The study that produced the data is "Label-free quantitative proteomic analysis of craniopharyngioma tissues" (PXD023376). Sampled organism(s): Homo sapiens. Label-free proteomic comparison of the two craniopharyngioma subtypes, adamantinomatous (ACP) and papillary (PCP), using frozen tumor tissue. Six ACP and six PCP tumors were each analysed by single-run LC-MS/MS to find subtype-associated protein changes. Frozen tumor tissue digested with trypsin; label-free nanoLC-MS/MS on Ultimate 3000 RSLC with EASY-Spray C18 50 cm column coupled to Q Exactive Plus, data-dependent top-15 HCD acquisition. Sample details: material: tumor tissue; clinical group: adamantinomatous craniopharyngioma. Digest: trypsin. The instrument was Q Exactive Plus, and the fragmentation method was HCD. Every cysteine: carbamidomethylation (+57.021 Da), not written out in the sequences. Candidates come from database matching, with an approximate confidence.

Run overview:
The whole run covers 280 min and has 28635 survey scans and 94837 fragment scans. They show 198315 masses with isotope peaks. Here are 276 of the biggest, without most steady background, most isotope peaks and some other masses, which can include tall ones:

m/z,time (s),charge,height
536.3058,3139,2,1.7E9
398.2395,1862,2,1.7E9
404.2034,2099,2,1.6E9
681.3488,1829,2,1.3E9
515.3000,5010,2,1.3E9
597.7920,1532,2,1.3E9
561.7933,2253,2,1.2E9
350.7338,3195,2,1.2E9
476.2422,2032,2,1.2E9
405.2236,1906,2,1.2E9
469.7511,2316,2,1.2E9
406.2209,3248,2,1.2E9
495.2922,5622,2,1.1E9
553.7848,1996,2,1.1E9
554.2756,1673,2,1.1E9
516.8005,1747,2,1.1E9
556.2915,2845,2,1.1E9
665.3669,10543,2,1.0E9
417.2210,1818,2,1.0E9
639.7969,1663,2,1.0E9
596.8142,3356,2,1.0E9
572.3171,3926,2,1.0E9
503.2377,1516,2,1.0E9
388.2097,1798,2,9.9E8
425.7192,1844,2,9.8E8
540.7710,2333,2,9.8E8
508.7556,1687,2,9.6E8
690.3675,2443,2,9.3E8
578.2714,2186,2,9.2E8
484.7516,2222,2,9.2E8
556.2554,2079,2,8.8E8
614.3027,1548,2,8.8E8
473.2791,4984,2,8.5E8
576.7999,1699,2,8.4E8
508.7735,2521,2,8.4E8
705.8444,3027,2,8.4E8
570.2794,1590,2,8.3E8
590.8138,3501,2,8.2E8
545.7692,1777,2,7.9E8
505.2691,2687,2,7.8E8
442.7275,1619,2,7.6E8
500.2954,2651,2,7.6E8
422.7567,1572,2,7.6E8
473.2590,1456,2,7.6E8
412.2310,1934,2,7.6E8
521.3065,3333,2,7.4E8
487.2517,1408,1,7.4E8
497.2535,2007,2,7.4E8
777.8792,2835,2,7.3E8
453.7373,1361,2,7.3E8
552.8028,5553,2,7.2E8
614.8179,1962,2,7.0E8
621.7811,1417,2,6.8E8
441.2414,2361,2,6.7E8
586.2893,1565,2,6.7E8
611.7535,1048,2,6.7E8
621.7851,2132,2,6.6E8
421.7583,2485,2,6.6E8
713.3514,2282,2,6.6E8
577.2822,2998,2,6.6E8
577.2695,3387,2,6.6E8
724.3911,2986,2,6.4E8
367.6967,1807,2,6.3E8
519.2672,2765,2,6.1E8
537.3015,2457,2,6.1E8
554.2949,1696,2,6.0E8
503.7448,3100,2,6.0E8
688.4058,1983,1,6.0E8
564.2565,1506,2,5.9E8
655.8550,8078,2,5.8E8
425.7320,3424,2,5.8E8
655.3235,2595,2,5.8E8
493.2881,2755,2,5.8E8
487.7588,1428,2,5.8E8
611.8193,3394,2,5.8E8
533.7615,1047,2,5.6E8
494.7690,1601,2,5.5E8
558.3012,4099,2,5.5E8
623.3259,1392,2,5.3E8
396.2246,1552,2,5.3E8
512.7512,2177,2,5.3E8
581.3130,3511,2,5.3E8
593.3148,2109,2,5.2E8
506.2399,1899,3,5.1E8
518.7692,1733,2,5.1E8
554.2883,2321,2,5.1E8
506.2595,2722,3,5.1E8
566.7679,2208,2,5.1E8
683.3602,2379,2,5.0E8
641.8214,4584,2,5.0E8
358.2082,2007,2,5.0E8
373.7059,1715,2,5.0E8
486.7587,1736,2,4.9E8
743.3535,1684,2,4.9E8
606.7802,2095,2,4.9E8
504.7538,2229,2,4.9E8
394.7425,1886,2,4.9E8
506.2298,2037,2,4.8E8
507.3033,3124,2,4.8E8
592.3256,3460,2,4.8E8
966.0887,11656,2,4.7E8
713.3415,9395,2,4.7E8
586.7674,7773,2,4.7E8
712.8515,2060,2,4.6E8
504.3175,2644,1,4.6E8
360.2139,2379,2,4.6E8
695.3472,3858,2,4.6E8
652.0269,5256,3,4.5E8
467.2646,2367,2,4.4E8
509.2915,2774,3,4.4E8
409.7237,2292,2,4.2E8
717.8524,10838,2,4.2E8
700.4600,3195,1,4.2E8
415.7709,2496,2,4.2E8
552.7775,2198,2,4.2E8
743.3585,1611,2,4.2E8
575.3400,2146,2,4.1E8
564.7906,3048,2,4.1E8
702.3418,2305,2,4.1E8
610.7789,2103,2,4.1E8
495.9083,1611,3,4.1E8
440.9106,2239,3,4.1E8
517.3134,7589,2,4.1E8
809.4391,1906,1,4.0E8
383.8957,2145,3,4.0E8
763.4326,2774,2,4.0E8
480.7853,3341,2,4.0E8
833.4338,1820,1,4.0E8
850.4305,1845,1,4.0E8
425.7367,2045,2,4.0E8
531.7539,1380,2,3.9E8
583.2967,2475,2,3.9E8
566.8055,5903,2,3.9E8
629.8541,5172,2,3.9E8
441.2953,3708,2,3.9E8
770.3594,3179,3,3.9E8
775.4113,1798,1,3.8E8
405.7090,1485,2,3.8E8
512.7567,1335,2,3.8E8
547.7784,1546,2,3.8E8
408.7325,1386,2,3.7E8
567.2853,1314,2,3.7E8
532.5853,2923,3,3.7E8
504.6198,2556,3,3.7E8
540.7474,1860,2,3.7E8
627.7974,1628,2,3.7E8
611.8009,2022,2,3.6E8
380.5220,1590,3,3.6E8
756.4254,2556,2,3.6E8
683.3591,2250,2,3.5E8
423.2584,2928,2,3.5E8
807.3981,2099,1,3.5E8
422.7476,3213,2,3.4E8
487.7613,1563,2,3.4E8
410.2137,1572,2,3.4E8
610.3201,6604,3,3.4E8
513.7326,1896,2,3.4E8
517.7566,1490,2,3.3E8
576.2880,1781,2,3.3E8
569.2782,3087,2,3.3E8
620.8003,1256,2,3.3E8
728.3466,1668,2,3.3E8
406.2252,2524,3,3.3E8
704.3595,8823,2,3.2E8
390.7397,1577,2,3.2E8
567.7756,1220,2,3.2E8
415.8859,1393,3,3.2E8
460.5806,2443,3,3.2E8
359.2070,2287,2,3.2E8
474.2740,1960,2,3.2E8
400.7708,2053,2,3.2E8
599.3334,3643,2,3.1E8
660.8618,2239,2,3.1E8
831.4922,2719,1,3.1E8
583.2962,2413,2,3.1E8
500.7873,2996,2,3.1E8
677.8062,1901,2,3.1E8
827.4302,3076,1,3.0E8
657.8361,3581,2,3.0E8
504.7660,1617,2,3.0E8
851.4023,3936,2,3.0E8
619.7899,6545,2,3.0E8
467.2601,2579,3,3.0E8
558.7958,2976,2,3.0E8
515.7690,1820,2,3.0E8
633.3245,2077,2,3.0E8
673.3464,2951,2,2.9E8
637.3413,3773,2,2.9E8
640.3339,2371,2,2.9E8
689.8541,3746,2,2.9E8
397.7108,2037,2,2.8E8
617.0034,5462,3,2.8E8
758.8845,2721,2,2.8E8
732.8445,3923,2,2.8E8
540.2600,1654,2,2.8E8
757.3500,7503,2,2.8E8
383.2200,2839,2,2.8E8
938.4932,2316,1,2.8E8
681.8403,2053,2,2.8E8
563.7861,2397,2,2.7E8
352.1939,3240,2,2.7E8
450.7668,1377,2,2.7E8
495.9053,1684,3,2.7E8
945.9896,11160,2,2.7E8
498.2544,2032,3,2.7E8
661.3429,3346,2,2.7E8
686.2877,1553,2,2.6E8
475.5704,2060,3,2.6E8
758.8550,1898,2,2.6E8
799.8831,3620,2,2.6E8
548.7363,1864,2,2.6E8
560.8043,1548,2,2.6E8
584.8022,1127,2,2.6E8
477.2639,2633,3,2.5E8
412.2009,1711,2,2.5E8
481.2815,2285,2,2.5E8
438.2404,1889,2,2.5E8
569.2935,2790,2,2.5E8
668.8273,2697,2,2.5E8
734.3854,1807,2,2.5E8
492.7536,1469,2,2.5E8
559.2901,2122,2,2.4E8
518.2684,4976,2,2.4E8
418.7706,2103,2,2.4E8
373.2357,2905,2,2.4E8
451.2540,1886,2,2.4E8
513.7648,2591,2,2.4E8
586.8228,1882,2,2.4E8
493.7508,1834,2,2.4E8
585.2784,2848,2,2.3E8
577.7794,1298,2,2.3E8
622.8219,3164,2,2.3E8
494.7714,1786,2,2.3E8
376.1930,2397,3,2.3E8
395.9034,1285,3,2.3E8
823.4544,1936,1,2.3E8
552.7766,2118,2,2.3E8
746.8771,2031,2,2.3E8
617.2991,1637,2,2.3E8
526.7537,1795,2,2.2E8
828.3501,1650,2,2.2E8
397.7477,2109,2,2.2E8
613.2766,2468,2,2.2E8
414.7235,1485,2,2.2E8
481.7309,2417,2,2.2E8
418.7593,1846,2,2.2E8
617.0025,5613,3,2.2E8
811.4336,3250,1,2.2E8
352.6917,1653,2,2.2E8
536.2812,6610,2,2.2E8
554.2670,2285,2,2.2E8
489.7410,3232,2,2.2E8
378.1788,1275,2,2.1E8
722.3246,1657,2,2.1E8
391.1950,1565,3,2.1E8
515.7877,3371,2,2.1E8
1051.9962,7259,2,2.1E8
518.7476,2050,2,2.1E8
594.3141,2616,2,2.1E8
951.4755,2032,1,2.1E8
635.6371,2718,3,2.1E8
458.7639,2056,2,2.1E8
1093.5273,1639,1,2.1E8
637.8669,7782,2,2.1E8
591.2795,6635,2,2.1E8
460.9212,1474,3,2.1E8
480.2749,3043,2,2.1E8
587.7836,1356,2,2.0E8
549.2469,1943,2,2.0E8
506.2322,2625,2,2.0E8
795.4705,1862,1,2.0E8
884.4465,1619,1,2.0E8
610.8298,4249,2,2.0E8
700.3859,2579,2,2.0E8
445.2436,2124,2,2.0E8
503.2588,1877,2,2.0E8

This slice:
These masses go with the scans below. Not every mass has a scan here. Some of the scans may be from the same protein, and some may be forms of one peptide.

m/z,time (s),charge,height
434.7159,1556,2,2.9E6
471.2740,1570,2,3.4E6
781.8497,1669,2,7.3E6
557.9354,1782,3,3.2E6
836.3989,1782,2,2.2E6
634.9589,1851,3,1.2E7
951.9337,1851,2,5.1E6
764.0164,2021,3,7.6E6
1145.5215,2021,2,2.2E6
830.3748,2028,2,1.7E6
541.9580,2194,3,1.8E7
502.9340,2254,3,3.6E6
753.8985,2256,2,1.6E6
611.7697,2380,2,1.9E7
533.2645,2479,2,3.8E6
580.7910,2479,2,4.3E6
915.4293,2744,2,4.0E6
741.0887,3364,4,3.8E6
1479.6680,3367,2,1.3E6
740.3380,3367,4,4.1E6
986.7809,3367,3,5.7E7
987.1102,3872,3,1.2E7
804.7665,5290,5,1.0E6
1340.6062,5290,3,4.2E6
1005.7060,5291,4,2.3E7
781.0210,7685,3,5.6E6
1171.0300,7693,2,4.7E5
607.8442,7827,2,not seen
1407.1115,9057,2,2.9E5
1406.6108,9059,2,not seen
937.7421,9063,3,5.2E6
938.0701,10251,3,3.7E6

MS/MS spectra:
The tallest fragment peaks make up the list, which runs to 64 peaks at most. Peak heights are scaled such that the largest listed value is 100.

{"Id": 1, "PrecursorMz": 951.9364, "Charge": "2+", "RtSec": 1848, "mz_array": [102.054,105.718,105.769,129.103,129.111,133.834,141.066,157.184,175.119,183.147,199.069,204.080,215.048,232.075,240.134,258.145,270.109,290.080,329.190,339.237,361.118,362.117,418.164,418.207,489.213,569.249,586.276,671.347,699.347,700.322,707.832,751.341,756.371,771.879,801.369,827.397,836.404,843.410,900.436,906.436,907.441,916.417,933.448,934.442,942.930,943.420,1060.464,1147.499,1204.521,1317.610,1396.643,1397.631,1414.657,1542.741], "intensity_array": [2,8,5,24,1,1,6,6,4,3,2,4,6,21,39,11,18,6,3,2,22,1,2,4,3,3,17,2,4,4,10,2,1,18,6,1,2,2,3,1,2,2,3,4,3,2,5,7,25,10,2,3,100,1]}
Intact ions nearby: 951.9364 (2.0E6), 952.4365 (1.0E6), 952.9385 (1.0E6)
Ranking: {"ACEKPIGSCVTNPCGPR": "99%"}
From: Keratin, type I cuticular Ha3-II (KRT33B, Q14525) (or a close relative)
Peak assignments:
immonium E: 102.054
y1: 175.119
a2: 204.080
b2: 232.075
int EK-H2O: 240.134
int EK: 258.145
int CE: 290.080
y3: 329.190
int KPI: 339.237
b3: 361.118
b4: 489.213
b5-NH3: 569.249
b6: 699.347
y6: 700.322
b13²⁺: 707.832
b7: 756.371
y14²⁺: 771.879
y7: 801.369
y15-H2O²⁺: 827.397
y15²⁺: 836.404
b8: 843.410
y8: 900.436
y16²⁺: 916.417
parent-H2O²⁺: 942.930
parent-NH3²⁺: 943.420
y9: 1060.464
y10: 1147.499
y11: 1204.521
b12: 1317.610
b13-H2O: 1396.643
b13-NH3: 1397.631
b13: 1414.657
y14: 1542.741

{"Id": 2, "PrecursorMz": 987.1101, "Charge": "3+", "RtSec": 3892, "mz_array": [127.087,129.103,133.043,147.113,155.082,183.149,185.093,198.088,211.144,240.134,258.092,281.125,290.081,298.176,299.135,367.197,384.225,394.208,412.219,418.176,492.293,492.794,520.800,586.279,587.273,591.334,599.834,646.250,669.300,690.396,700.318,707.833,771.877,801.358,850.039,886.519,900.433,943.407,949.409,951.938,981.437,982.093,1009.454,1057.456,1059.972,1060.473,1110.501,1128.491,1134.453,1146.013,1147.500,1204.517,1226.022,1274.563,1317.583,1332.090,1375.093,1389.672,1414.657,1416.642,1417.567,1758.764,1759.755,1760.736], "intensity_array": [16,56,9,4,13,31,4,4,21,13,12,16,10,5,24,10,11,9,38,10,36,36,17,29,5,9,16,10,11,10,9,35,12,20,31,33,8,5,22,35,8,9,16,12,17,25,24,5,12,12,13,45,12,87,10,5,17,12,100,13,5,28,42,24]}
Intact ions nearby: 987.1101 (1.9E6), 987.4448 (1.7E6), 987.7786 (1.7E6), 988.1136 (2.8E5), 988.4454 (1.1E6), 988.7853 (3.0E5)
Compared with scan 1, the neutral mass is about 1056.45 Da heavier. The peaks in common include that scan's y6, y7, y8, y9, y10, y11 and y14²⁺. Moved by the same mass: that scan's b3 to 1417.567 (b13 here).
Ranking: {"LPSNPCATTN(deam)ACEKPIGSCVTNPCGPR": "99%"}
From: Keratin, type I cuticular Ha3-II (KRT33B, Q14525) (or a close relative)
Peak assignments:
int GP-CO: 127.087
immonium C(cam): 133.043
int GP: 155.082
a2: 183.149
int PS: 185.093
b2: 211.144
int PC: 258.092
int PSN-H2O: 281.125
int CE: 290.081
b3: 298.176
int PSN: 299.135
a4: 384.225
b4-H2O: 394.208
b4: 412.219
int CEK: 418.176
y5: 586.279
int PCATTN(deam): 646.250
b6: 669.300
y6: 700.318
y13²⁺: 707.833
y14²⁺: 771.877
y7: 801.358
y8: 900.433
y17-NH3²⁺: 943.407
y26³⁺: 949.409
y17²⁺: 951.938
parent-NH3³⁺: 981.437
y18²⁺: 1009.454
b10: 1057.456
y19²⁺: 1059.972
y9: 1060.473
y20²⁺: 1110.501
b11: 1128.491
y21²⁺: 1146.013
y10: 1147.500
y11: 1204.517
y22²⁺: 1226.022
y23²⁺: 1274.563
y12: 1317.583
y25²⁺: 1375.093
y13: 1414.657
b13: 1417.567

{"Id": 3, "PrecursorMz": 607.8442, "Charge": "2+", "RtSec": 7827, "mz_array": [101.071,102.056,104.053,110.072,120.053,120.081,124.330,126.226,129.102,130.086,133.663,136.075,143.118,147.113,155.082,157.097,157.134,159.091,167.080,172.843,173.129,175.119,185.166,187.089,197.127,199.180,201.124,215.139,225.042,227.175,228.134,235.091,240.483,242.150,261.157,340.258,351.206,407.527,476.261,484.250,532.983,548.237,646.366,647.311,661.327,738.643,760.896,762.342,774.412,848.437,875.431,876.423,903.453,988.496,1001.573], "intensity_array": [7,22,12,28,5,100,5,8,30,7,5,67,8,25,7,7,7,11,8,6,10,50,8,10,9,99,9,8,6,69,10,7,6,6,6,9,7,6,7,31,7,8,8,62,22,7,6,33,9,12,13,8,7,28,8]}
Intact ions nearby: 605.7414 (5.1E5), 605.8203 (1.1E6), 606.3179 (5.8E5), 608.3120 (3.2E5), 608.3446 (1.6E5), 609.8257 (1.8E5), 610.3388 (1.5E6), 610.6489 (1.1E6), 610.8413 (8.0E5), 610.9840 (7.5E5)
Ranking: {"LLLLDYPPDR": "99%"}
From: Multifunctional procollagen lysine hydroxylase and glycosyltransferase LH3 (PLOD3, O60568)
Peak assignments:
immonium Y: 136.075
y1: 175.119
a2: 199.180
b2: 227.175
b3: 340.258
y4: 484.250
y5: 647.311
y6: 762.342
y7: 875.431
y8: 988.496

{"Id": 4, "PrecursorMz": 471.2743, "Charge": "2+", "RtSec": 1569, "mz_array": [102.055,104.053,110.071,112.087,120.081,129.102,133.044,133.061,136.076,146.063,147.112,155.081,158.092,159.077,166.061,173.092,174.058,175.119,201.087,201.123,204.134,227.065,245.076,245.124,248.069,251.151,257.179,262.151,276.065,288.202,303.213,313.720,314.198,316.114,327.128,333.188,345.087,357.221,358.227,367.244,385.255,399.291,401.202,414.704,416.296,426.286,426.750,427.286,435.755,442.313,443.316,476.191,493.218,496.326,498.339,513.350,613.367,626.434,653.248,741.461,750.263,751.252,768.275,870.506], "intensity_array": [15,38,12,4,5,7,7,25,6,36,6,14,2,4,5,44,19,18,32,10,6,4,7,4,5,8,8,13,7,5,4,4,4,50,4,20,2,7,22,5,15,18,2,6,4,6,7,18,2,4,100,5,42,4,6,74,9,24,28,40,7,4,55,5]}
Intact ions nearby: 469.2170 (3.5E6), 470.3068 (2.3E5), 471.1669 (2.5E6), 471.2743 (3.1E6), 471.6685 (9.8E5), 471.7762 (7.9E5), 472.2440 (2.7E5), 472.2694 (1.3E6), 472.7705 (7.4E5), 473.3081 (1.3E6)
Ranking: {"AEDLPLRK": "99%"}
From: Extended synaptotagmin-1 (ESYT1, Q9BSJ8)
Peak assignments:
immonium E: 102.055
immonium R-NH3: 112.087
y1-H2O: 129.102
y1: 147.112
a2: 173.092
b2: 201.087
y4²⁺: 257.179
y2: 303.213
y5²⁺: 313.720
b3: 316.114
int PLR: 367.244
y3: 416.296
y7-H2O²⁺: 426.750
y7²⁺: 435.755
y4-NH3: 496.326
y4: 513.350
y5: 626.434
y6: 741.461
y7: 870.506

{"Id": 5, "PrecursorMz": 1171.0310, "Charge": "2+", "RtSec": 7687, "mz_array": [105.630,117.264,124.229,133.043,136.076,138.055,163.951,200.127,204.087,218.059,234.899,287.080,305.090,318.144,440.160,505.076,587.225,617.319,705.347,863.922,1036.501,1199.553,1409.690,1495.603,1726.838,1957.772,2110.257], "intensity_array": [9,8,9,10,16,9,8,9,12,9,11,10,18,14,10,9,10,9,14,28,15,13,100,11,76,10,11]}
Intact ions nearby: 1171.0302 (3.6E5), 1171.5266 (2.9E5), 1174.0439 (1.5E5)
Ranking: {"CGSYFPGYPIYGTNFHGTFR": "90%"}
From: Keratin-associated protein 7-1 (KRTAP7-1, Q8IUC3) (or a close relative)
Peak assignments:
a1: 133.043
immonium Y: 136.076
b2: 218.059
b3-H2O: 287.080
b3: 305.090
int PGY: 318.144
y5: 617.319
y12²⁺: 705.347
y15²⁺: 863.922
y9: 1036.501
y10: 1199.553
y12: 1409.690
y15: 1726.838

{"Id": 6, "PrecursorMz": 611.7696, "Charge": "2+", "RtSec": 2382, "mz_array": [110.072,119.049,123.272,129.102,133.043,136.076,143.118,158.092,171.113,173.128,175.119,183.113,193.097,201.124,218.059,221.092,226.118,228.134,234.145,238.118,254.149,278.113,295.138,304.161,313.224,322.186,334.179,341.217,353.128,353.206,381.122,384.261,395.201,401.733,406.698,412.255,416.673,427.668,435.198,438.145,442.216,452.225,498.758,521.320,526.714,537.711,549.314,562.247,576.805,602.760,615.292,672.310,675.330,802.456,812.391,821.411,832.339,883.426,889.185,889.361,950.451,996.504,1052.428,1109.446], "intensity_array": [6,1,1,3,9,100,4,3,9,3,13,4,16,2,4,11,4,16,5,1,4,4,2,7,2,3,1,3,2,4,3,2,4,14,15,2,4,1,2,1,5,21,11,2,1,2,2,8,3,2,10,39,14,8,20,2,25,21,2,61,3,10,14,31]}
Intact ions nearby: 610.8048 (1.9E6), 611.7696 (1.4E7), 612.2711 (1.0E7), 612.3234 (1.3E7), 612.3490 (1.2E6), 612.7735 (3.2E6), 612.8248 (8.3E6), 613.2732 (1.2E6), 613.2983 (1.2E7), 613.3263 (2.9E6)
Ranking: {"LGYGCGYGGYR": "99%"}
From: Keratin-associated protein 19-7 (KRTAP19-7, Q3SYF9) (or a close relative)
Peak assignments:
immonium C(cam): 133.043
immonium Y: 136.076
a2: 143.118
y1-NH3: 158.092
b2: 171.113
y1: 175.119
int GY-CO: 193.097
int GC: 218.059
int GY: 221.092
int GYG: 278.113
b3: 334.179
int YGC: 381.122
y3: 395.201
y7²⁺: 416.673
y4-NH3: 435.198
int GYGC: 438.145
y4: 452.225
y9²⁺: 526.714
parent-H2O²⁺: 602.760
y5: 615.292
y6: 672.310
y7: 832.339
y8: 889.361
y9: 1052.428
y10: 1109.446
Probably co-isolated: AGVLAHLEEER, 2+, precursor 612.33. Ions: b3 228.134, y2 304.161, b4 341.217, b5 412.255, b6 549.314, y4 562.247, y5 675.330, y6 812.391, y7 883.426, y8 996.504

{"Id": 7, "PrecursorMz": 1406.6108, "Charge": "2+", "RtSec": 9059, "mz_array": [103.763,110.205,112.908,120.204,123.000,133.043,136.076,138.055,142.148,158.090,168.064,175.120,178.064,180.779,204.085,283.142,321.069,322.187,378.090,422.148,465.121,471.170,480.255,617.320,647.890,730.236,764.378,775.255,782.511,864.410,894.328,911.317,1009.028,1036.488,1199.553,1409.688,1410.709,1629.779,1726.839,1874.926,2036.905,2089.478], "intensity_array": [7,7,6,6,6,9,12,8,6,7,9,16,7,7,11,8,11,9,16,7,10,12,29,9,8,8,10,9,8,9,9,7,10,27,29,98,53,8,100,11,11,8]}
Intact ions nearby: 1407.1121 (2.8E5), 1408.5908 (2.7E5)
Ranking: {"YFCCGSYFPGYPIYGTNFHGTFR at M+1": "99%"}
From: Keratin-associated protein 7-1 (KRTAP7-1, Q8IUC3) (or a close relative)
Peak assignments:
immonium C(cam): 133.043
immonium Y: 136.076
y1-NH3: 158.090
y1: 175.120
a2: 283.142
int CC: 321.069
y2: 322.187
int CCG: 378.090
int CCGS: 465.121
b3: 471.170
y4: 480.255
y5: 617.320
y6: 764.378
b6: 775.255
y9: 1036.488
y10: 1199.553
y12: 1409.688
y14: 1629.779
y15: 1726.839

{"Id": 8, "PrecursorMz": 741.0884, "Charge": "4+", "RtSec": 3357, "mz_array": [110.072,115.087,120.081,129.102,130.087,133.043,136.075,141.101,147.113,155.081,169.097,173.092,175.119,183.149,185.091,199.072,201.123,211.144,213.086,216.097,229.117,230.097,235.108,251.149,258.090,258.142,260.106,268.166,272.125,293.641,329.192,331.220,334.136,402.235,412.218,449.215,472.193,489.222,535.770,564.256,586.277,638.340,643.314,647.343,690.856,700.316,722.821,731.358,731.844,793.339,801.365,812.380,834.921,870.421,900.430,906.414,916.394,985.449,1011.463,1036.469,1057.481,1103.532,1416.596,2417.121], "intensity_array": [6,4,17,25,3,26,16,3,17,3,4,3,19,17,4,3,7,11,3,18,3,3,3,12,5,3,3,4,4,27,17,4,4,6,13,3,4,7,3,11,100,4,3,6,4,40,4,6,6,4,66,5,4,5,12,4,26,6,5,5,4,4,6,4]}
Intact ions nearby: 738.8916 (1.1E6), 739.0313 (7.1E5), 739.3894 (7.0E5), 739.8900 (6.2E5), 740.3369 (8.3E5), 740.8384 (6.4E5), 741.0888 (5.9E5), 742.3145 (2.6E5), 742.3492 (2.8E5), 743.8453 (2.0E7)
Ranking: {"LPSNPCATTNACEKPIGSCVTNPCGPR at M+3": "85%"}
From: Keratin, type I cuticular Ha3-II (KRT33B, Q14525) (or a close relative)
Peak assignments:
immonium C(cam): 133.043
int GP: 155.081
int AT: 173.092
y1: 175.119
a2: 183.149
int PS: 185.091
int VT: 201.123
b2: 211.144
int TN: 216.097
int PC-CO: 230.097
int PC: 258.090
int EK: 258.142
int CV: 260.106
int PIG: 268.166
y5²⁺: 293.641
y3: 329.192
b4: 412.218
y4-NH3: 472.193
y4: 489.222
y5: 586.277
y6: 700.316
y7: 801.365
y8: 900.430
b17²⁺: 906.414
b13: 1416.596

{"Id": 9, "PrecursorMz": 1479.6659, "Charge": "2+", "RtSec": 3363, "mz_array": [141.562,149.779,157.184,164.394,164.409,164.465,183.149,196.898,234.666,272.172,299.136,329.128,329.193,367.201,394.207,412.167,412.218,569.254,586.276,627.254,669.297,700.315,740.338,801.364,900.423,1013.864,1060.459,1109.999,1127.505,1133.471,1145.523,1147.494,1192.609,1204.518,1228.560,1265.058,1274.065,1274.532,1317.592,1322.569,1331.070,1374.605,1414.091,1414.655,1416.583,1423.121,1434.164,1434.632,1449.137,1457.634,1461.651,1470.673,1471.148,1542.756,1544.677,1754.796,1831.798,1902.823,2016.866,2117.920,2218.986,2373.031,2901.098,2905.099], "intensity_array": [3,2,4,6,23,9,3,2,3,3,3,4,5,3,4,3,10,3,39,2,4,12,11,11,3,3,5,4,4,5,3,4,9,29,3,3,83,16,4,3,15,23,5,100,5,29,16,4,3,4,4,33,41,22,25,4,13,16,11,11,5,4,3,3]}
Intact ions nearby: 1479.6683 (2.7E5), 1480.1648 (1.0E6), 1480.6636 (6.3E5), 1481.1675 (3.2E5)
Against scan 2, this peptide measures about 0.99 Da lighter. The peaks in common include scan 2's y6, y7, y8, y9, y10, y11, y12 and y13. Moved by the same mass, divided by the ion's charge: scan 2's b11 to 1127.505, b13 to 1416.583, y20²⁺ to 1109.999, y21²⁺ to 1145.523, y23²⁺ to 1274.065.
Ranking: {"LPSNPCATTNACEKPIGSCVTNPCGPR": "99%"}
From: Keratin, type I cuticular Ha3-II (KRT33B, Q14525) (or a close relative)
Peak assignments:
a2: 183.149
y2: 272.172
int PSN: 299.136
int PCA: 329.128
y3: 329.193
b4-H2O: 394.207
b4: 412.218
y5-NH3: 569.254
y5: 586.276
int PSNPCA: 627.254
b6: 669.297
y6: 700.315
b7: 740.338
y7: 801.364
y8: 900.423
y9: 1060.459
y20²⁺: 1109.999
b11: 1127.505
y21²⁺: 1145.523
y10: 1147.494
y11: 1204.518
y23-H2O²⁺: 1265.058
y23²⁺: 1274.065
y12: 1317.592
y24-NH3²⁺: 1322.569
y24²⁺: 1331.070
y25²⁺: 1374.605
y13: 1414.655
b13: 1416.583
y26²⁺: 1423.121
parent-H2O²⁺: 1470.673
parent-NH3²⁺: 1471.148
y14: 1542.756
b14: 1544.677
b16: 1754.796
y16: 1831.798
y18: 2016.866
y19: 2117.920
y20: 2218.986
b22: 2373.031

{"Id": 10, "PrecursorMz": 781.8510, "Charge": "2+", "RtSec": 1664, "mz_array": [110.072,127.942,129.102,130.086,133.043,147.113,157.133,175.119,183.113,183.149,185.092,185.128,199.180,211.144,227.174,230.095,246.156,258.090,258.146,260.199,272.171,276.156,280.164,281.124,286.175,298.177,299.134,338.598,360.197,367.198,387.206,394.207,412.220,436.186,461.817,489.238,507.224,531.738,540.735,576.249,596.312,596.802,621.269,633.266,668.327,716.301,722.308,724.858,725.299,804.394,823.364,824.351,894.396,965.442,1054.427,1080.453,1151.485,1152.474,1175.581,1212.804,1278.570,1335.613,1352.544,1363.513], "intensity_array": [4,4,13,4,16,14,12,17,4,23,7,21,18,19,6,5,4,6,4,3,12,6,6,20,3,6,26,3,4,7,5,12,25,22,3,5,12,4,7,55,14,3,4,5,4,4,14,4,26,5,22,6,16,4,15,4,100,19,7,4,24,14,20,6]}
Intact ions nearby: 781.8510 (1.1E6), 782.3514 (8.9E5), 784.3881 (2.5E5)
Relative to scan 9, the neutral mass is about 1395.63 Da lighter. Recurring here: that scan's b4. Moved by the same mass, divided by the ion's charge: that scan's y20 to 823.364 (y7 here), y23²⁺ to 576.249 (y10²⁺ here), y24²⁺ to 633.266 (y11²⁺ here), y26²⁺ to 725.299 (y13²⁺ here).
Ranking: {"LPSNPCATTNACEK": "99%"}
From: Keratin, type I cuticular Ha3-II (KRT33B, Q14525) (or a close relative)
Peak assignments:
y1-H2O: 129.102
y1-NH3: 130.086
immonium C(cam): 133.043
y1: 147.113
a2: 183.149
int PS: 185.092
b2: 211.144
int PC-CO: 230.095
int PC: 258.090
y2-H2O: 258.146
y2: 276.156
b3-H2O: 280.164
int PSN-H2O: 281.124
b3: 298.177
int PSN: 299.134
b4-H2O: 394.207
b4: 412.220
y3: 436.186
y4: 507.224
y10²⁺: 576.249
y5: 621.269
y11²⁺: 633.266
y13-H2O²⁺: 716.301
y6: 722.308
y13²⁺: 725.299
y7: 823.364
b8-NH3: 824.351
y8: 894.396
y9: 1054.427
y10: 1151.485
y12: 1352.544

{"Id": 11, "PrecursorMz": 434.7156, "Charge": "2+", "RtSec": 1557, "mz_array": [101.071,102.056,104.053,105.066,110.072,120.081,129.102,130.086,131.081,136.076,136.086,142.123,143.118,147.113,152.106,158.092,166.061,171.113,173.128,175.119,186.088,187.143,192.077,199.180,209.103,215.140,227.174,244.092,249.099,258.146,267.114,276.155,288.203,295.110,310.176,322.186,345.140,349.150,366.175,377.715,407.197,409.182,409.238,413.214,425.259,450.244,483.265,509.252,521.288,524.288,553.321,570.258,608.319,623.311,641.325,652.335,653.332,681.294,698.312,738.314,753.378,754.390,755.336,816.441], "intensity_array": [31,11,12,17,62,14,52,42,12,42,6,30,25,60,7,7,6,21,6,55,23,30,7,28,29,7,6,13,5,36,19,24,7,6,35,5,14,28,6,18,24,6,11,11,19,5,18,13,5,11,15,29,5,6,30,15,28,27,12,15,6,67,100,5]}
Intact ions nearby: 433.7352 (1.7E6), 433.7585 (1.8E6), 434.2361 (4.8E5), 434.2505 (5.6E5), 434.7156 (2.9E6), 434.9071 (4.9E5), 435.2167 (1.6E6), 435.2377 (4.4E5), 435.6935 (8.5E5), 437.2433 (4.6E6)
Ranking: {"LGQYMEK": "99%"}
From: Extended synaptotagmin-1 (ESYT1, Q9BSJ8)
Peak assignments:
immonium Q: 101.071
immonium E: 102.056
immonium M: 104.053
y1-H2O: 129.102
y1-NH3: 130.086
immonium Y: 136.076
a2: 143.118
y1: 147.113
b2: 171.113
y2-H2O: 258.146
y2: 276.155
int GQY: 349.150
y3: 407.197
y4: 570.258
y5-NH3: 681.294
y5: 698.312
y6-NH3: 738.314
y6: 755.336

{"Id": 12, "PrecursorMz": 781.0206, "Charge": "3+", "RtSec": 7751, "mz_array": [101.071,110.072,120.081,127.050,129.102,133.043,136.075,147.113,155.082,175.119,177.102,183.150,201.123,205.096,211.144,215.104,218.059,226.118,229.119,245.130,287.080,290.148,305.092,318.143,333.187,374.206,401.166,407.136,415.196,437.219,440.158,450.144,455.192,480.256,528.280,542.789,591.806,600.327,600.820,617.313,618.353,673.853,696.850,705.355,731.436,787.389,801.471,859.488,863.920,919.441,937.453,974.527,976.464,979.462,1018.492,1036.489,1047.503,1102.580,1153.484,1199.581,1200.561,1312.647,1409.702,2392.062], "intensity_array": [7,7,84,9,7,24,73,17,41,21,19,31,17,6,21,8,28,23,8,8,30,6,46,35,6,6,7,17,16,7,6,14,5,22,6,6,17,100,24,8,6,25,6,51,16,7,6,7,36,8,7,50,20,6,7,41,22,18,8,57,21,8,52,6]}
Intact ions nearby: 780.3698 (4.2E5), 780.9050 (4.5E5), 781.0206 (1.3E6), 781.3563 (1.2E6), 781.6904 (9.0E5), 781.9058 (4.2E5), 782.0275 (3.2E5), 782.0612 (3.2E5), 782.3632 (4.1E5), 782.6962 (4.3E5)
Same neutral mass as scan 5, in a different charge state. Recurring here: that scan's b2, b3, y5, y9, y12, y12²⁺ and y15²⁺.
Ranking: {"CGSYFPGYPIYGTNFHGTFR": "99%"}
From: Keratin-associated protein 7-1 (KRTAP7-1, Q8IUC3) (or a close relative)
Peak assignments:
immonium H: 110.072
immonium F: 120.081
a1: 133.043
immonium Y: 136.075
int PG: 155.082
y1: 175.119
int PI-CO: 183.150
int PI: 211.144
b2: 218.059
int FP: 245.130
b3-H2O: 287.080
b3: 305.092
int PGY: 318.143
int YPI: 374.206
int PGYP: 415.196
b4-H2O: 450.144
int GSYF: 455.192
y4: 480.256
int PGYPI: 528.280
y5: 617.313
y12-NH3²⁺: 696.850
y12²⁺: 705.355
y15²⁺: 863.920
y16²⁺: 937.453
y8: 979.462
y9-H2O: 1018.492
y9: 1036.489
y10: 1199.581
y11: 1312.647
y12: 1409.702

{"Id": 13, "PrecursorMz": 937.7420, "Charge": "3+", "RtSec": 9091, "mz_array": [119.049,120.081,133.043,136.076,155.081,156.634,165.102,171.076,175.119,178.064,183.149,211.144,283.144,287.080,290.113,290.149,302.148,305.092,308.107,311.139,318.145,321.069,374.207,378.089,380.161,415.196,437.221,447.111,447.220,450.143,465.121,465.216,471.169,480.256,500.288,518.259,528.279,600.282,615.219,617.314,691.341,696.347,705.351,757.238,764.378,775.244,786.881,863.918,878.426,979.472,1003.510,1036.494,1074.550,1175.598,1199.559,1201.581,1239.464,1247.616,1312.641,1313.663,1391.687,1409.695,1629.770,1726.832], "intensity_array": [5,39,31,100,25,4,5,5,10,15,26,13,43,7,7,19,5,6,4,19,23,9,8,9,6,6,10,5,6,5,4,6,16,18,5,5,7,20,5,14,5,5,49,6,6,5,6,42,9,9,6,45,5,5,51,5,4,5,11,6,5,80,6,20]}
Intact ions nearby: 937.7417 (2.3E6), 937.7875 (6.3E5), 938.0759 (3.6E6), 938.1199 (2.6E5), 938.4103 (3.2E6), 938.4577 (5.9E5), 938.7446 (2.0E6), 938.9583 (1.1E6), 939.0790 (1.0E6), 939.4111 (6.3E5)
Relative to scan 5, this peptide measures about 470.16 Da heavier. The peaks in common include that scan's y5, y9, y10, y12, y12²⁺, y15 and y15²⁺.
Ranking: {"YFCCGSYFPGYPIYGTNFHGTFR": "99%"}
From: Keratin-associated protein 7-1 (KRTAP7-1, Q8IUC3) (or a close relative)
Peak assignments:
immonium F: 120.081
immonium C(cam): 133.043
immonium Y: 136.076
int PG: 155.081
y1: 175.119
int PI-CO: 183.149
int PI: 211.144
a2: 283.144
int CGS-H2O: 287.080
int FPG: 302.148
int CGS: 305.092
int FC: 308.107
b2: 311.139
int PGY: 318.145
int CC: 321.069
int YPI: 374.207
int CCG: 378.089
int PGYP: 415.196
int CCGS: 465.121
int YFPG: 465.216
b3: 471.169
y4: 480.256
int PGYPI: 528.279
y10²⁺: 600.282
y5: 617.314
int PGYPIY: 691.341
y12-H2O²⁺: 696.347
y12²⁺: 705.351
b6-H2O: 757.238
y6: 764.378
y13²⁺: 786.881
y15²⁺: 863.918
y7: 878.426
y8: 979.472
y9: 1036.494
y10: 1199.559
b10: 1239.464
y11: 1312.641
y12-H2O: 1391.687
y12: 1409.695
y14: 1629.770
y15: 1726.832

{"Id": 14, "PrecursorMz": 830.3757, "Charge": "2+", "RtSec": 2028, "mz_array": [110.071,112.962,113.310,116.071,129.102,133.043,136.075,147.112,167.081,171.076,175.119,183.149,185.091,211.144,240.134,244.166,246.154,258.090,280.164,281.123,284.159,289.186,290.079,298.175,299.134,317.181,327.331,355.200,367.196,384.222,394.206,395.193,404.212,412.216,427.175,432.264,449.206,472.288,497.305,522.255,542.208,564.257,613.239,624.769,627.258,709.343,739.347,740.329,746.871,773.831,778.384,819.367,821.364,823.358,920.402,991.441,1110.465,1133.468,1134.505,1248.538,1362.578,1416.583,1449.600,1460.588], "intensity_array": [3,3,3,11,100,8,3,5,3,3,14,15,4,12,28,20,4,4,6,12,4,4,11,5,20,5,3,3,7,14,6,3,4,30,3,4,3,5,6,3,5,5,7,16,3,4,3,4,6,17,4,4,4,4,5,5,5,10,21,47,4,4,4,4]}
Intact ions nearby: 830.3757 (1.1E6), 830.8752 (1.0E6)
Relative to scan 10, this peptide measures about 97.05 Da heavier. Shared peaks include scan 10's b2, b3 and b4. Shifted by that mass: scan 10's y1 to 244.166 (y2 here), y6 to 819.367 (y7 here), y7 to 920.402 (y8 here), y8 to 991.441 (y9 here), y10 to 1248.538 (y11 here).
Ranking: {"LPSNPCATTNACEKP": "99%"}
From: Keratin, type I cuticular Ha3-II (KRT33B, Q14525) (or a close relative)
Peak assignments:
y1: 116.071
immonium C(cam): 133.043
a2: 183.149
b2: 211.144
y2: 244.166
b3-H2O: 280.164
int PSN-H2O: 281.123
b3: 298.175
int PSN: 299.134
y3-H2O: 355.200
a4: 384.222
b4-H2O: 394.206
b4-NH3: 395.193
b4: 412.216
y11²⁺: 624.769
b7: 740.329
y14²⁺: 773.831
y7: 819.367
parent-H2O²⁺: 821.364
y8: 920.402
y9: 991.441
y10-H2O: 1133.468
y11: 1248.538
y12: 1362.578
b13: 1416.583
y13: 1449.600

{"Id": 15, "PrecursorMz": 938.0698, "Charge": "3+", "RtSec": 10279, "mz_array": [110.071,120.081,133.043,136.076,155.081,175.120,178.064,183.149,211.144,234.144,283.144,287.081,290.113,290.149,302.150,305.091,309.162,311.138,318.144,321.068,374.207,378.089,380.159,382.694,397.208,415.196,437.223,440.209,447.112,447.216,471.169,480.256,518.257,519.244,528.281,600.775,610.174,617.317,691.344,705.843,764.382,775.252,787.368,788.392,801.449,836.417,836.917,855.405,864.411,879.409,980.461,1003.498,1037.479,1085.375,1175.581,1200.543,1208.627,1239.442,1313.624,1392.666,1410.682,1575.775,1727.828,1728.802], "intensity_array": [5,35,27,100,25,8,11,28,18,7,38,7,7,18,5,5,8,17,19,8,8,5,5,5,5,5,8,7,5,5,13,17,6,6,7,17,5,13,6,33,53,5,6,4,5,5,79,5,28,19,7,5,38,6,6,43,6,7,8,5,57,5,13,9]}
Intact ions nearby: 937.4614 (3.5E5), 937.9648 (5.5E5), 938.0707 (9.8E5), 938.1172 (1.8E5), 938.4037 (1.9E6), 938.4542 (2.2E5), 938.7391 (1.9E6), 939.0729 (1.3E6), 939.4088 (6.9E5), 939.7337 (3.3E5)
Compared with scan 13, this peptide measures about 0.98 Da heavier. Shared peaks include that scan's b2, b3, y1, y4, y5 and y6. Moved by the same mass, divided by the ion's charge: scan 13's y7 to 879.409, y8 to 980.461, y9 to 1037.479, y10 to 1200.543, y10²⁺ to 600.775.
Ranking: {"YFCCGSYFPGYPIYGTN(deam)FHGTFR": "99%"}
From: Keratin-associated protein 7-1 (KRTAP7-1, Q8IUC3) (or a close relative)
Peak assignments:
immonium H: 110.071
immonium F: 120.081
immonium C(cam): 133.043
immonium Y: 136.076
int PG: 155.081
y1: 175.120
int PI-CO: 183.149
int PI: 211.144
a2: 283.144
int CGS-H2O: 287.081
int FPG: 302.150
int CGS: 305.091
y5²⁺: 309.162
b2: 311.138
int PGY: 318.144
int CC: 321.068
int YPI: 374.207
int CCG: 378.089
y6²⁺: 382.694
int PGYP: 415.196
y7²⁺: 440.209
b3: 471.169
y4: 480.256
y9²⁺: 519.244
int PGYPI: 528.281
y10²⁺: 600.775
y5: 617.317
int PGYPIY: 691.344
y12²⁺: 705.843
y6: 764.382
b6: 775.252
y13²⁺: 787.368
y15-H2O²⁺: 855.405
y15²⁺: 864.411
y7: 879.409
y8: 980.461
y9: 1037.479
b8: 1085.375
y10: 1200.543
y11: 1313.624
y12-H2O: 1392.666
y12: 1410.682
y15: 1727.828

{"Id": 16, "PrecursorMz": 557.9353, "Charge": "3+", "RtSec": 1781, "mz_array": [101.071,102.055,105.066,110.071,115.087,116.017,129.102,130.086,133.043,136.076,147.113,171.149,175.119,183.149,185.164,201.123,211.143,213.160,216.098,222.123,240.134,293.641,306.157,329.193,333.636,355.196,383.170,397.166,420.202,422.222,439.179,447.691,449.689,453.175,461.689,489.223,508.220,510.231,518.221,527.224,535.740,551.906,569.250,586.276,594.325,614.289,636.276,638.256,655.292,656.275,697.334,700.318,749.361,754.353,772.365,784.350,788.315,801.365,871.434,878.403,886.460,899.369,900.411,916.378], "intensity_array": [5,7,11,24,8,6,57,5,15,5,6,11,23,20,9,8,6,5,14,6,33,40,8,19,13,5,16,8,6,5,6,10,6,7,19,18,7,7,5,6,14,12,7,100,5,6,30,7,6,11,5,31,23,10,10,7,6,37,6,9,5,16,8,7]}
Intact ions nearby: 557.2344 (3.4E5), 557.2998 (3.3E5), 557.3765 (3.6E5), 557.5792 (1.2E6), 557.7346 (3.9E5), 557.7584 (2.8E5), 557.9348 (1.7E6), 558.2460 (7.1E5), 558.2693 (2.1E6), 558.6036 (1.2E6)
Against scan 1, this peptide measures about 231.07 Da lighter. The peaks in common include that scan's y1, y3, y6 and y7.
Ranking: {"EKPIGSCVTNPCGPR": "99%"}
From: Keratin, type I cuticular Ha3-II (KRT33B, Q14525) (or a close relative)
Peak assignments:
a1: 102.055
immonium C(cam): 133.043
y1: 175.119
int PI-CO: 183.149
int VT: 201.123
int PI: 211.143
int TN: 216.098
b2-H2O: 240.134
y5²⁺: 293.641
y3: 329.193
b3: 355.196
y4: 489.223
y5-NH3: 569.250
y5: 586.276
b6-H2O: 594.325
y6: 700.318
b7-H2O: 754.353
b7: 772.365
y7: 801.365
b8: 871.434

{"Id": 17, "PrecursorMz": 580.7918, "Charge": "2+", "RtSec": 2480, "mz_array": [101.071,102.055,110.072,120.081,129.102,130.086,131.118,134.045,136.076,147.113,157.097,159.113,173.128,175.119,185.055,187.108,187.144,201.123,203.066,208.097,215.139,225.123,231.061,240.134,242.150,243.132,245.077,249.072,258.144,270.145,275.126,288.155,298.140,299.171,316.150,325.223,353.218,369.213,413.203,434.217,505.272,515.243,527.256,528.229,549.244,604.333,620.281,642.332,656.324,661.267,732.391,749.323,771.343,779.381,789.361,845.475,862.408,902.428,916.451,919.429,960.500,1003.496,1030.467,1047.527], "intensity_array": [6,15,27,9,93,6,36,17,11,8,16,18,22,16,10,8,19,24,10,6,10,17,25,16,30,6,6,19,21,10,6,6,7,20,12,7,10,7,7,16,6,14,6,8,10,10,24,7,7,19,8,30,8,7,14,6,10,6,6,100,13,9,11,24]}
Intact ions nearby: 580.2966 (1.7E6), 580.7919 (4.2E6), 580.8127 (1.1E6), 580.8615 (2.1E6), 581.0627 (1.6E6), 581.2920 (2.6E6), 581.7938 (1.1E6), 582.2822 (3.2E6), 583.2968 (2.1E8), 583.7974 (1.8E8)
Ranking: {"LQGLEADCVR": "99%"}
From: Pre-B-cell leukemia transcription factor-interacting protein 1 (PBXIP1, Q96AQ6)
Peak assignments:
immonium Q: 101.071
immonium E: 102.055
y1: 175.119
b2-NH3: 225.123
b2: 242.150
b3: 299.171
y3: 434.217
y9-H2O²⁺: 515.243
y4: 549.244
y5: 620.281
y6: 749.323
y7: 862.408
y8: 919.429
y9-NH3: 1030.467

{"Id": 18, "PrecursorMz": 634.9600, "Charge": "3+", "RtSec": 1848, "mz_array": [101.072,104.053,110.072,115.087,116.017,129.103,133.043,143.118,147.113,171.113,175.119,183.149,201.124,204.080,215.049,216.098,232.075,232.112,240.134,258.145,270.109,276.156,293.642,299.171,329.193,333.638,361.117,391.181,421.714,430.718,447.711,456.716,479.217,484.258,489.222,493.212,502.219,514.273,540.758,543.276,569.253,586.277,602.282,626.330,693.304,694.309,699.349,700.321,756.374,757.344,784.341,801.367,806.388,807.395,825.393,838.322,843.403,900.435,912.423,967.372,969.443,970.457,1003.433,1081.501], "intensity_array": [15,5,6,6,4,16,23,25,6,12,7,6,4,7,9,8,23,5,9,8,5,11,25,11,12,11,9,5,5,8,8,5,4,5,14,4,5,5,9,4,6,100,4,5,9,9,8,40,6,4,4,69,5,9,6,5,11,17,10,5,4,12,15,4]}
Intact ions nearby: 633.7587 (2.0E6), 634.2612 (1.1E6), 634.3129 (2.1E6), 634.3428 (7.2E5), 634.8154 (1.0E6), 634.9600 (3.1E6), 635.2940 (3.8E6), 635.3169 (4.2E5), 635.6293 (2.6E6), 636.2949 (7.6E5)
The same neutral mass as scan 1, at another charge and at about the same time. Recurring here: that scan's b6, b7, b8, y1, y3, y6, y7 and y8.
Ranking: {"ACEKPIGSCVTNPCGPR": "99%"}
From: Keratin, type I cuticular Ha3-II (KRT33B, Q14525) (or a close relative)
Peak assignments:
immonium C(cam): 133.043
int IG-CO: 143.118
int IG: 171.113
y1: 175.119
int VT: 201.124
a2: 204.080
int TN: 216.098
b2: 232.075
int EK-H2O: 240.134
int EK: 258.145
y3: 329.193
b3: 361.117
b9-H2O²⁺: 493.212
b9²⁺: 502.219
y5-NH3: 569.253
b11²⁺: 602.282
b6: 699.349
y6: 700.321
b7: 756.374
y7-NH3: 784.341
y7: 801.367
b8-H2O: 825.393
b8: 843.403
y8: 900.435
b9: 1003.433

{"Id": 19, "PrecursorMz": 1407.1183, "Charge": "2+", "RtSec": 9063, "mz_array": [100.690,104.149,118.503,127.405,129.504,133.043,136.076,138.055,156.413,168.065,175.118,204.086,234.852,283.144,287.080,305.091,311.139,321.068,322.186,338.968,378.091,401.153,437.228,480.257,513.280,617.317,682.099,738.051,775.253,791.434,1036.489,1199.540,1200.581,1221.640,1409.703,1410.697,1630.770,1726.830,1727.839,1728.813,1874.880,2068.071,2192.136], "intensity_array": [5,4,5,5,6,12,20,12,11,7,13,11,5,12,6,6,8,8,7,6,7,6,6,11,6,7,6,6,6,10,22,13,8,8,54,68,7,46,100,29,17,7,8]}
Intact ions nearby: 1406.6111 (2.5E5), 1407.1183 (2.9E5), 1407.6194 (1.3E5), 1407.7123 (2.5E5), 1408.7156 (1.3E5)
Ranking: {"YFCCGSYFPGYPIYGTNFHGTFR at M+2": "90%"}
From: Keratin-associated protein 7-1 (KRTAP7-1, Q8IUC3) (or a close relative)
Peak assignments:
immonium C(cam): 133.043
immonium Y: 136.076
y1: 175.118
a2: 283.144
int CGS-H2O: 287.080
int CGS: 305.091
b2: 311.139
y2: 322.186
int CCG: 378.091
y4: 480.257
y5: 617.317
b6: 775.253
y9: 1036.489
y10: 1199.540
y12: 1409.703
y12+i: 1410.697
y15: 1726.830
y15+i: 1727.839

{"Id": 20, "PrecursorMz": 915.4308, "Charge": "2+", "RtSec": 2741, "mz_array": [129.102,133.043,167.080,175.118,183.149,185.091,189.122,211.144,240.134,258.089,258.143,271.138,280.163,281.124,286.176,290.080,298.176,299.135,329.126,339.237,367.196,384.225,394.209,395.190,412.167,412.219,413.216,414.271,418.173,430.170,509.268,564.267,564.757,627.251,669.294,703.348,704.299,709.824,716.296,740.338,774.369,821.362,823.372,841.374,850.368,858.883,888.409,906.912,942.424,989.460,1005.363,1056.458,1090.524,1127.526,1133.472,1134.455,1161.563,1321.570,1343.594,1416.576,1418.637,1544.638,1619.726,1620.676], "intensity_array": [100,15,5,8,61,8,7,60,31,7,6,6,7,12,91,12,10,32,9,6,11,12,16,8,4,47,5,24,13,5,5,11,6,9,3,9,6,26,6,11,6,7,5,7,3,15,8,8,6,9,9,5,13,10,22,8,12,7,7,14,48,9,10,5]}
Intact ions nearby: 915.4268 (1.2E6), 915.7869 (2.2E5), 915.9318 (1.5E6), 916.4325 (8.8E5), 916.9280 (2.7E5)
Compared with scan 14, the neutral mass is about 170.11 Da heavier. Shared peaks include scan 14's b2, b3, b4, b7 and b13. Moved by the same mass: scan 14's y1 to 286.176 (y3 here), y2 to 414.271 (y4 here), y7 to 989.460 (y9 here), y8 to 1090.524 (y10 here), y9 to 1161.563 (y11 here).
Ranking: {"LPSNPCATTNACEKPIG": "99%"}
From: Keratin, type I cuticular Ha3-II (KRT33B, Q14525) (or a close relative)
Peak assignments:
immonium C(cam): 133.043
int PS-H2O: 167.080
a2: 183.149
int PS: 185.091
y2: 189.122
b2: 211.144
int EK-H2O: 240.134
int PC: 258.089
int EK: 258.143
b3-H2O: 280.163
int PSN-H2O: 281.124
y3: 286.176
int CE: 290.080
b3: 298.176
int PSN: 299.135
int PCA: 329.126
int KPI: 339.237
a4: 384.225
b4-H2O: 394.209
b4-NH3: 395.190
b4: 412.219
y4: 414.271
int CEK: 418.173
b5: 509.268
int PSNPCA: 627.251
b6: 669.294
y6: 703.348
y13²⁺: 709.824
b7: 740.338
y7: 774.369
b15²⁺: 821.362
b8-H2O: 823.372
b8: 841.374
y16-NH3²⁺: 850.368
y16²⁺: 858.883
y8: 888.409
parent-NH3²⁺: 906.912
b9: 942.424
y9: 989.460
b10: 1056.458
y10: 1090.524
b11: 1127.526
y11: 1161.563
y12: 1321.570
b13: 1416.576
y13: 1418.637
y15: 1619.726

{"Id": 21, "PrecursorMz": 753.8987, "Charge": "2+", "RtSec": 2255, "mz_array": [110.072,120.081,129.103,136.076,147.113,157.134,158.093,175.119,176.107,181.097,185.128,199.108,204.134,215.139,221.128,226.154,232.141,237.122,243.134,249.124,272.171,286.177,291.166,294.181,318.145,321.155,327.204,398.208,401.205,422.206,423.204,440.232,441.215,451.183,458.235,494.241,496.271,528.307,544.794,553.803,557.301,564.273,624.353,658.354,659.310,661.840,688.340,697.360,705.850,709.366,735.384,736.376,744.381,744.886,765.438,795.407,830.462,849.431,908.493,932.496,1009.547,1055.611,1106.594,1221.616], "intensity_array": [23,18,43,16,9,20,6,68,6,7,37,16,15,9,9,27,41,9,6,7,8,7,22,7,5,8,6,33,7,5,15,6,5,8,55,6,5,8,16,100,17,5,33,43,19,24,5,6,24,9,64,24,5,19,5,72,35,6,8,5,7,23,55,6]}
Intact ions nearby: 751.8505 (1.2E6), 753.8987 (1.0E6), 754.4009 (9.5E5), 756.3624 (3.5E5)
Ranking: {"IATDPTIHTVPEGR": "99%"}
From: Alpha-1,2-mannosyltransferase ALG9 (ALG9, Q9H6U8)
Peak assignments:
immonium H: 110.072
a2: 157.134
y1-NH3: 158.093
y1: 175.119
int PT-H2O: 181.097
b2: 185.128
int PT: 199.108
int TI: 215.139
y2: 232.141
b3: 286.177
y7²⁺: 398.208
b4: 401.205
y4-H2O: 440.232
y4-NH3: 441.215
y4: 458.235
y9-H2O²⁺: 496.271
y10-H2O²⁺: 544.794
y10²⁺: 553.803
y5: 557.301
y6: 658.354
y12²⁺: 661.840
y13-H2O²⁺: 688.340
y13²⁺: 697.360
parent-H2O²⁺: 744.886
y7: 795.407
b8: 849.431
y8: 908.493
b9-H2O: 932.496
y9: 1009.547
y10: 1106.594
y11: 1221.616

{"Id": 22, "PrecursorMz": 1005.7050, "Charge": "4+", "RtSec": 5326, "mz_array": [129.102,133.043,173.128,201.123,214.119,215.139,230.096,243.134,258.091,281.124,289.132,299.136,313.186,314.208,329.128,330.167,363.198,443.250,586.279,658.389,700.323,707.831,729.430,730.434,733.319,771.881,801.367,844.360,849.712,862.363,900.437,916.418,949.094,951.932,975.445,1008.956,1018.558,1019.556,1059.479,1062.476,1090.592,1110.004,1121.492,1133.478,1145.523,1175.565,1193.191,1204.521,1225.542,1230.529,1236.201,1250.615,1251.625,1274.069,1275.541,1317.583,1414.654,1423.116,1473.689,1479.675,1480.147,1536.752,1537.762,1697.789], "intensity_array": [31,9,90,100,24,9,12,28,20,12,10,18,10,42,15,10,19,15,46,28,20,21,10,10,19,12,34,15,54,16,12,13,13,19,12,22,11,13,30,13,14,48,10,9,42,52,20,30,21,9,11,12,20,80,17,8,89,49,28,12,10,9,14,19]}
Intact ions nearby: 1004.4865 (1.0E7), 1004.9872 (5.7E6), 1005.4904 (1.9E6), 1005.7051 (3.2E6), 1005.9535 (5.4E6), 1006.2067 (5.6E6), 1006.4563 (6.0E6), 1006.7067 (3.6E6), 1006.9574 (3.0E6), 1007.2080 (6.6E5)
Compared with scan 9, the neutral mass is about 1061.47 Da heavier. The peaks in common include that scan's y7, y8, y11, y13, y20²⁺, y21²⁺, y23²⁺ and y26²⁺. Shifted by that mass: that scan's b4 to 1473.689 (b13 here).
Ranking: {"SLLESEDCKLPSNPCATTNACEKPIGSCVTNPCGPR": "99%"}
From: Keratin, type I cuticular Ha3-II (KRT33B, Q14525) (or a close relative)
Peak assignments:
immonium C(cam): 133.043
a2: 173.128
b2: 201.123
int LE-CO: 215.139
int PC-CO: 230.096
int LE: 243.134
int PC: 258.091
int PSN-H2O: 281.124
int CK: 289.132
int PSN: 299.136
b3: 314.208
int PCA: 329.128
int LES: 330.167
b4: 443.250
y5: 586.279
y6: 700.323
y13²⁺: 707.831
y14²⁺: 771.881
y7: 801.367
y23³⁺: 849.712
y8: 900.437
y16²⁺: 916.418
y26³⁺: 949.094
b17²⁺: 951.932
y18²⁺: 1008.956
b19²⁺: 1059.479
b9: 1062.476
y20²⁺: 1110.004
y21²⁺: 1145.523
b10: 1175.565
y32³⁺: 1193.191
y11: 1204.521
y22²⁺: 1225.542
b22-H2O²⁺: 1230.529
y33³⁺: 1236.201
y23²⁺: 1274.069
y13: 1414.654
y26²⁺: 1423.116
b13: 1473.689
y27²⁺: 1479.675

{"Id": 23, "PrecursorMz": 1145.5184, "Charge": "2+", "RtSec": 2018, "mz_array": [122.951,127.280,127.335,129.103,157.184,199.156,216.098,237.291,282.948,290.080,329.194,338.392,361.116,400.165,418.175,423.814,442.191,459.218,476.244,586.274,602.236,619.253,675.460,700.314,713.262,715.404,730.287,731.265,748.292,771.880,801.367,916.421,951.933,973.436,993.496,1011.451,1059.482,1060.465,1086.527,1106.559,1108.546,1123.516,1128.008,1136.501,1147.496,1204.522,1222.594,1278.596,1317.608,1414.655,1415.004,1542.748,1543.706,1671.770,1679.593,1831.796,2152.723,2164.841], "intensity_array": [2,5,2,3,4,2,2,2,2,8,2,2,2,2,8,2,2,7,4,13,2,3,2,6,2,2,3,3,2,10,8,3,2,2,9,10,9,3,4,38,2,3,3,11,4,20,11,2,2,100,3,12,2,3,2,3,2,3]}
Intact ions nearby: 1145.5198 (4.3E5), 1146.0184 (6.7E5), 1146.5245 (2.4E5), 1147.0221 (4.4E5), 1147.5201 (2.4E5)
Compared with scan 1, this peptide measures about 387.16 Da heavier. Recurring here: that scan's y6, y7, y9, y10, y11, y14, y14²⁺ and y16²⁺. Shifted by that mass: that scan's b2 to 619.253 (b6 here), b3 to 748.292 (b7 here), b6 to 1086.527 (b10 here).
Ranking: {"ATTNACEKPIGSCVTNPCGPR": "99%"}
From: Keratin, type I cuticular Ha3-II (KRT33B, Q14525) (or a close relative)
Peak assignments:
int TN: 216.098
int CE: 290.080
y3: 329.194
int ACE: 361.116
int CEK-H2O: 400.165
int CEK: 418.175
b5-NH3: 442.191
b5: 459.218
y5: 586.274
b6: 619.253
y6: 700.314
b7-H2O: 730.287
b7-NH3: 731.265
b7: 748.292
y14²⁺: 771.880
y7: 801.367
y16²⁺: 916.421
y17²⁺: 951.933
b9: 973.436
y19²⁺: 1059.482
y9: 1060.465
b10: 1086.527
parent-H2O²⁺: 1136.501
y10: 1147.496
y11: 1204.522
y12: 1317.608
y13: 1414.655
y14: 1542.748
y15: 1671.770
y16: 1831.796

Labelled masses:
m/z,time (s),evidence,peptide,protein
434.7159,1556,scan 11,LGQYMEK,ESYT1
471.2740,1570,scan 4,AEDLPLRK,ESYT1
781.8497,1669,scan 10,LPSNPCATTNACEK,KRT33B (or a close relative)
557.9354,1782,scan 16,EKPIGSCVTNPCGPR,KRT33B (or a close relative)
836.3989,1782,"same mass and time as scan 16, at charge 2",EKPIGSCVTNPCGPR,KRT33B (or a close relative)
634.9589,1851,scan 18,ACEKPIGSCVTNPCGPR,KRT33B (or a close relative)
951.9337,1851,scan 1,ACEKPIGSCVTNPCGPR,KRT33B (or a close relative)
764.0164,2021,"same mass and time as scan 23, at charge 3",ATTNACEKPIGSCVTNPCGPR,KRT33B (or a close relative)
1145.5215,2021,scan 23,ATTNACEKPIGSCVTNPCGPR,KRT33B (or a close relative)
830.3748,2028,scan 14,LPSNPCATTNACEKP,KRT33B (or a close relative)
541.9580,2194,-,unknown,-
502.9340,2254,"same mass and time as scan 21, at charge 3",IATDPTIHTVPEGR,ALG9
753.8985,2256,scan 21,IATDPTIHTVPEGR,ALG9
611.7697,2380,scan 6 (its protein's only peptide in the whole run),LGYGCGYGGYR,KRTAP19-7 (or a close relative) (rests on one peptide)
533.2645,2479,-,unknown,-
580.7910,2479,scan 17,LQGLEADCVR,PBXIP1
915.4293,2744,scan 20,LPSNPCATTNACEKPIG,KRT33B (or a close relative)
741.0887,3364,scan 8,LPSNPCATTNACEKPIGSCVTNPCGPR at M+3,KRT33B (or a close relative)
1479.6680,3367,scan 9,LPSNPCATTNACEKPIGSCVTNPCGPR,KRT33B (or a close relative)
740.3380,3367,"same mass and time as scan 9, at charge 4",LPSNPCATTNACEKPIGSCVTNPCGPR,KRT33B (or a close relative)
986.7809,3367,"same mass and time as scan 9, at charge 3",LPSNPCATTNACEKPIGSCVTNPCGPR,KRT33B (or a close relative)
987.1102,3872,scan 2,LPSNPCATTN(deam)ACEKPIGSCVTNPCGPR,KRT33B (or a close relative)
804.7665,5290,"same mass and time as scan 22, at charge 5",SLLESEDCKLPSNPCATTNACEKPIGSCVTNPCGPR,KRT33B (or a close relative)
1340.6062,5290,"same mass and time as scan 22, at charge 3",SLLESEDCKLPSNPCATTNACEKPIGSCVTNPCGPR,KRT33B (or a close relative)
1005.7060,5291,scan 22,SLLESEDCKLPSNPCATTNACEKPIGSCVTNPCGPR,KRT33B (or a close relative)
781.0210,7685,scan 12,CGSYFPGYPIYGTNFHGTFR,KRTAP7-1 (or a close relative)
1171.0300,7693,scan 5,CGSYFPGYPIYGTNFHGTFR,KRTAP7-1 (or a close relative)
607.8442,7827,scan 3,LLLLDYPPDR,PLOD3
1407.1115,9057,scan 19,YFCCGSYFPGYPIYGTNFHGTFR at M+2,KRTAP7-1 (or a close relative)
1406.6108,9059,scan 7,YFCCGSYFPGYPIYGTNFHGTFR at M+1,KRTAP7-1 (or a close relative)
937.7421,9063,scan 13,YFCCGSYFPGYPIYGTNFHGTFR,KRTAP7-1 (or a close relative)
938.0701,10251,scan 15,YFCCGSYFPGYPIYGTN(deam)FHGTFR,KRTAP7-1 (or a close relative)

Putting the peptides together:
- Scans 1, 2, 8, 9, 10, 14, 16, 18, 20, 22 and 23: 8 peptides of Keratin, type I cuticular Ha3-II (KRT33B, Q14525). These scans cover residues 358-393 of its 404 residues.
- Scans 4 and 11: 2 peptides of Extended synaptotagmin-1 (ESYT1, Q9BSJ8). These scans cover residues 153-159 and 807-814 of its 1104 residues.
- Scans 5, 7, 12, 13, 15 and 19: 2 peptides of Keratin-associated protein 7-1 (KRTAP7-1, Q8IUC3). These scans cover residues 4-26 of its 87 residues.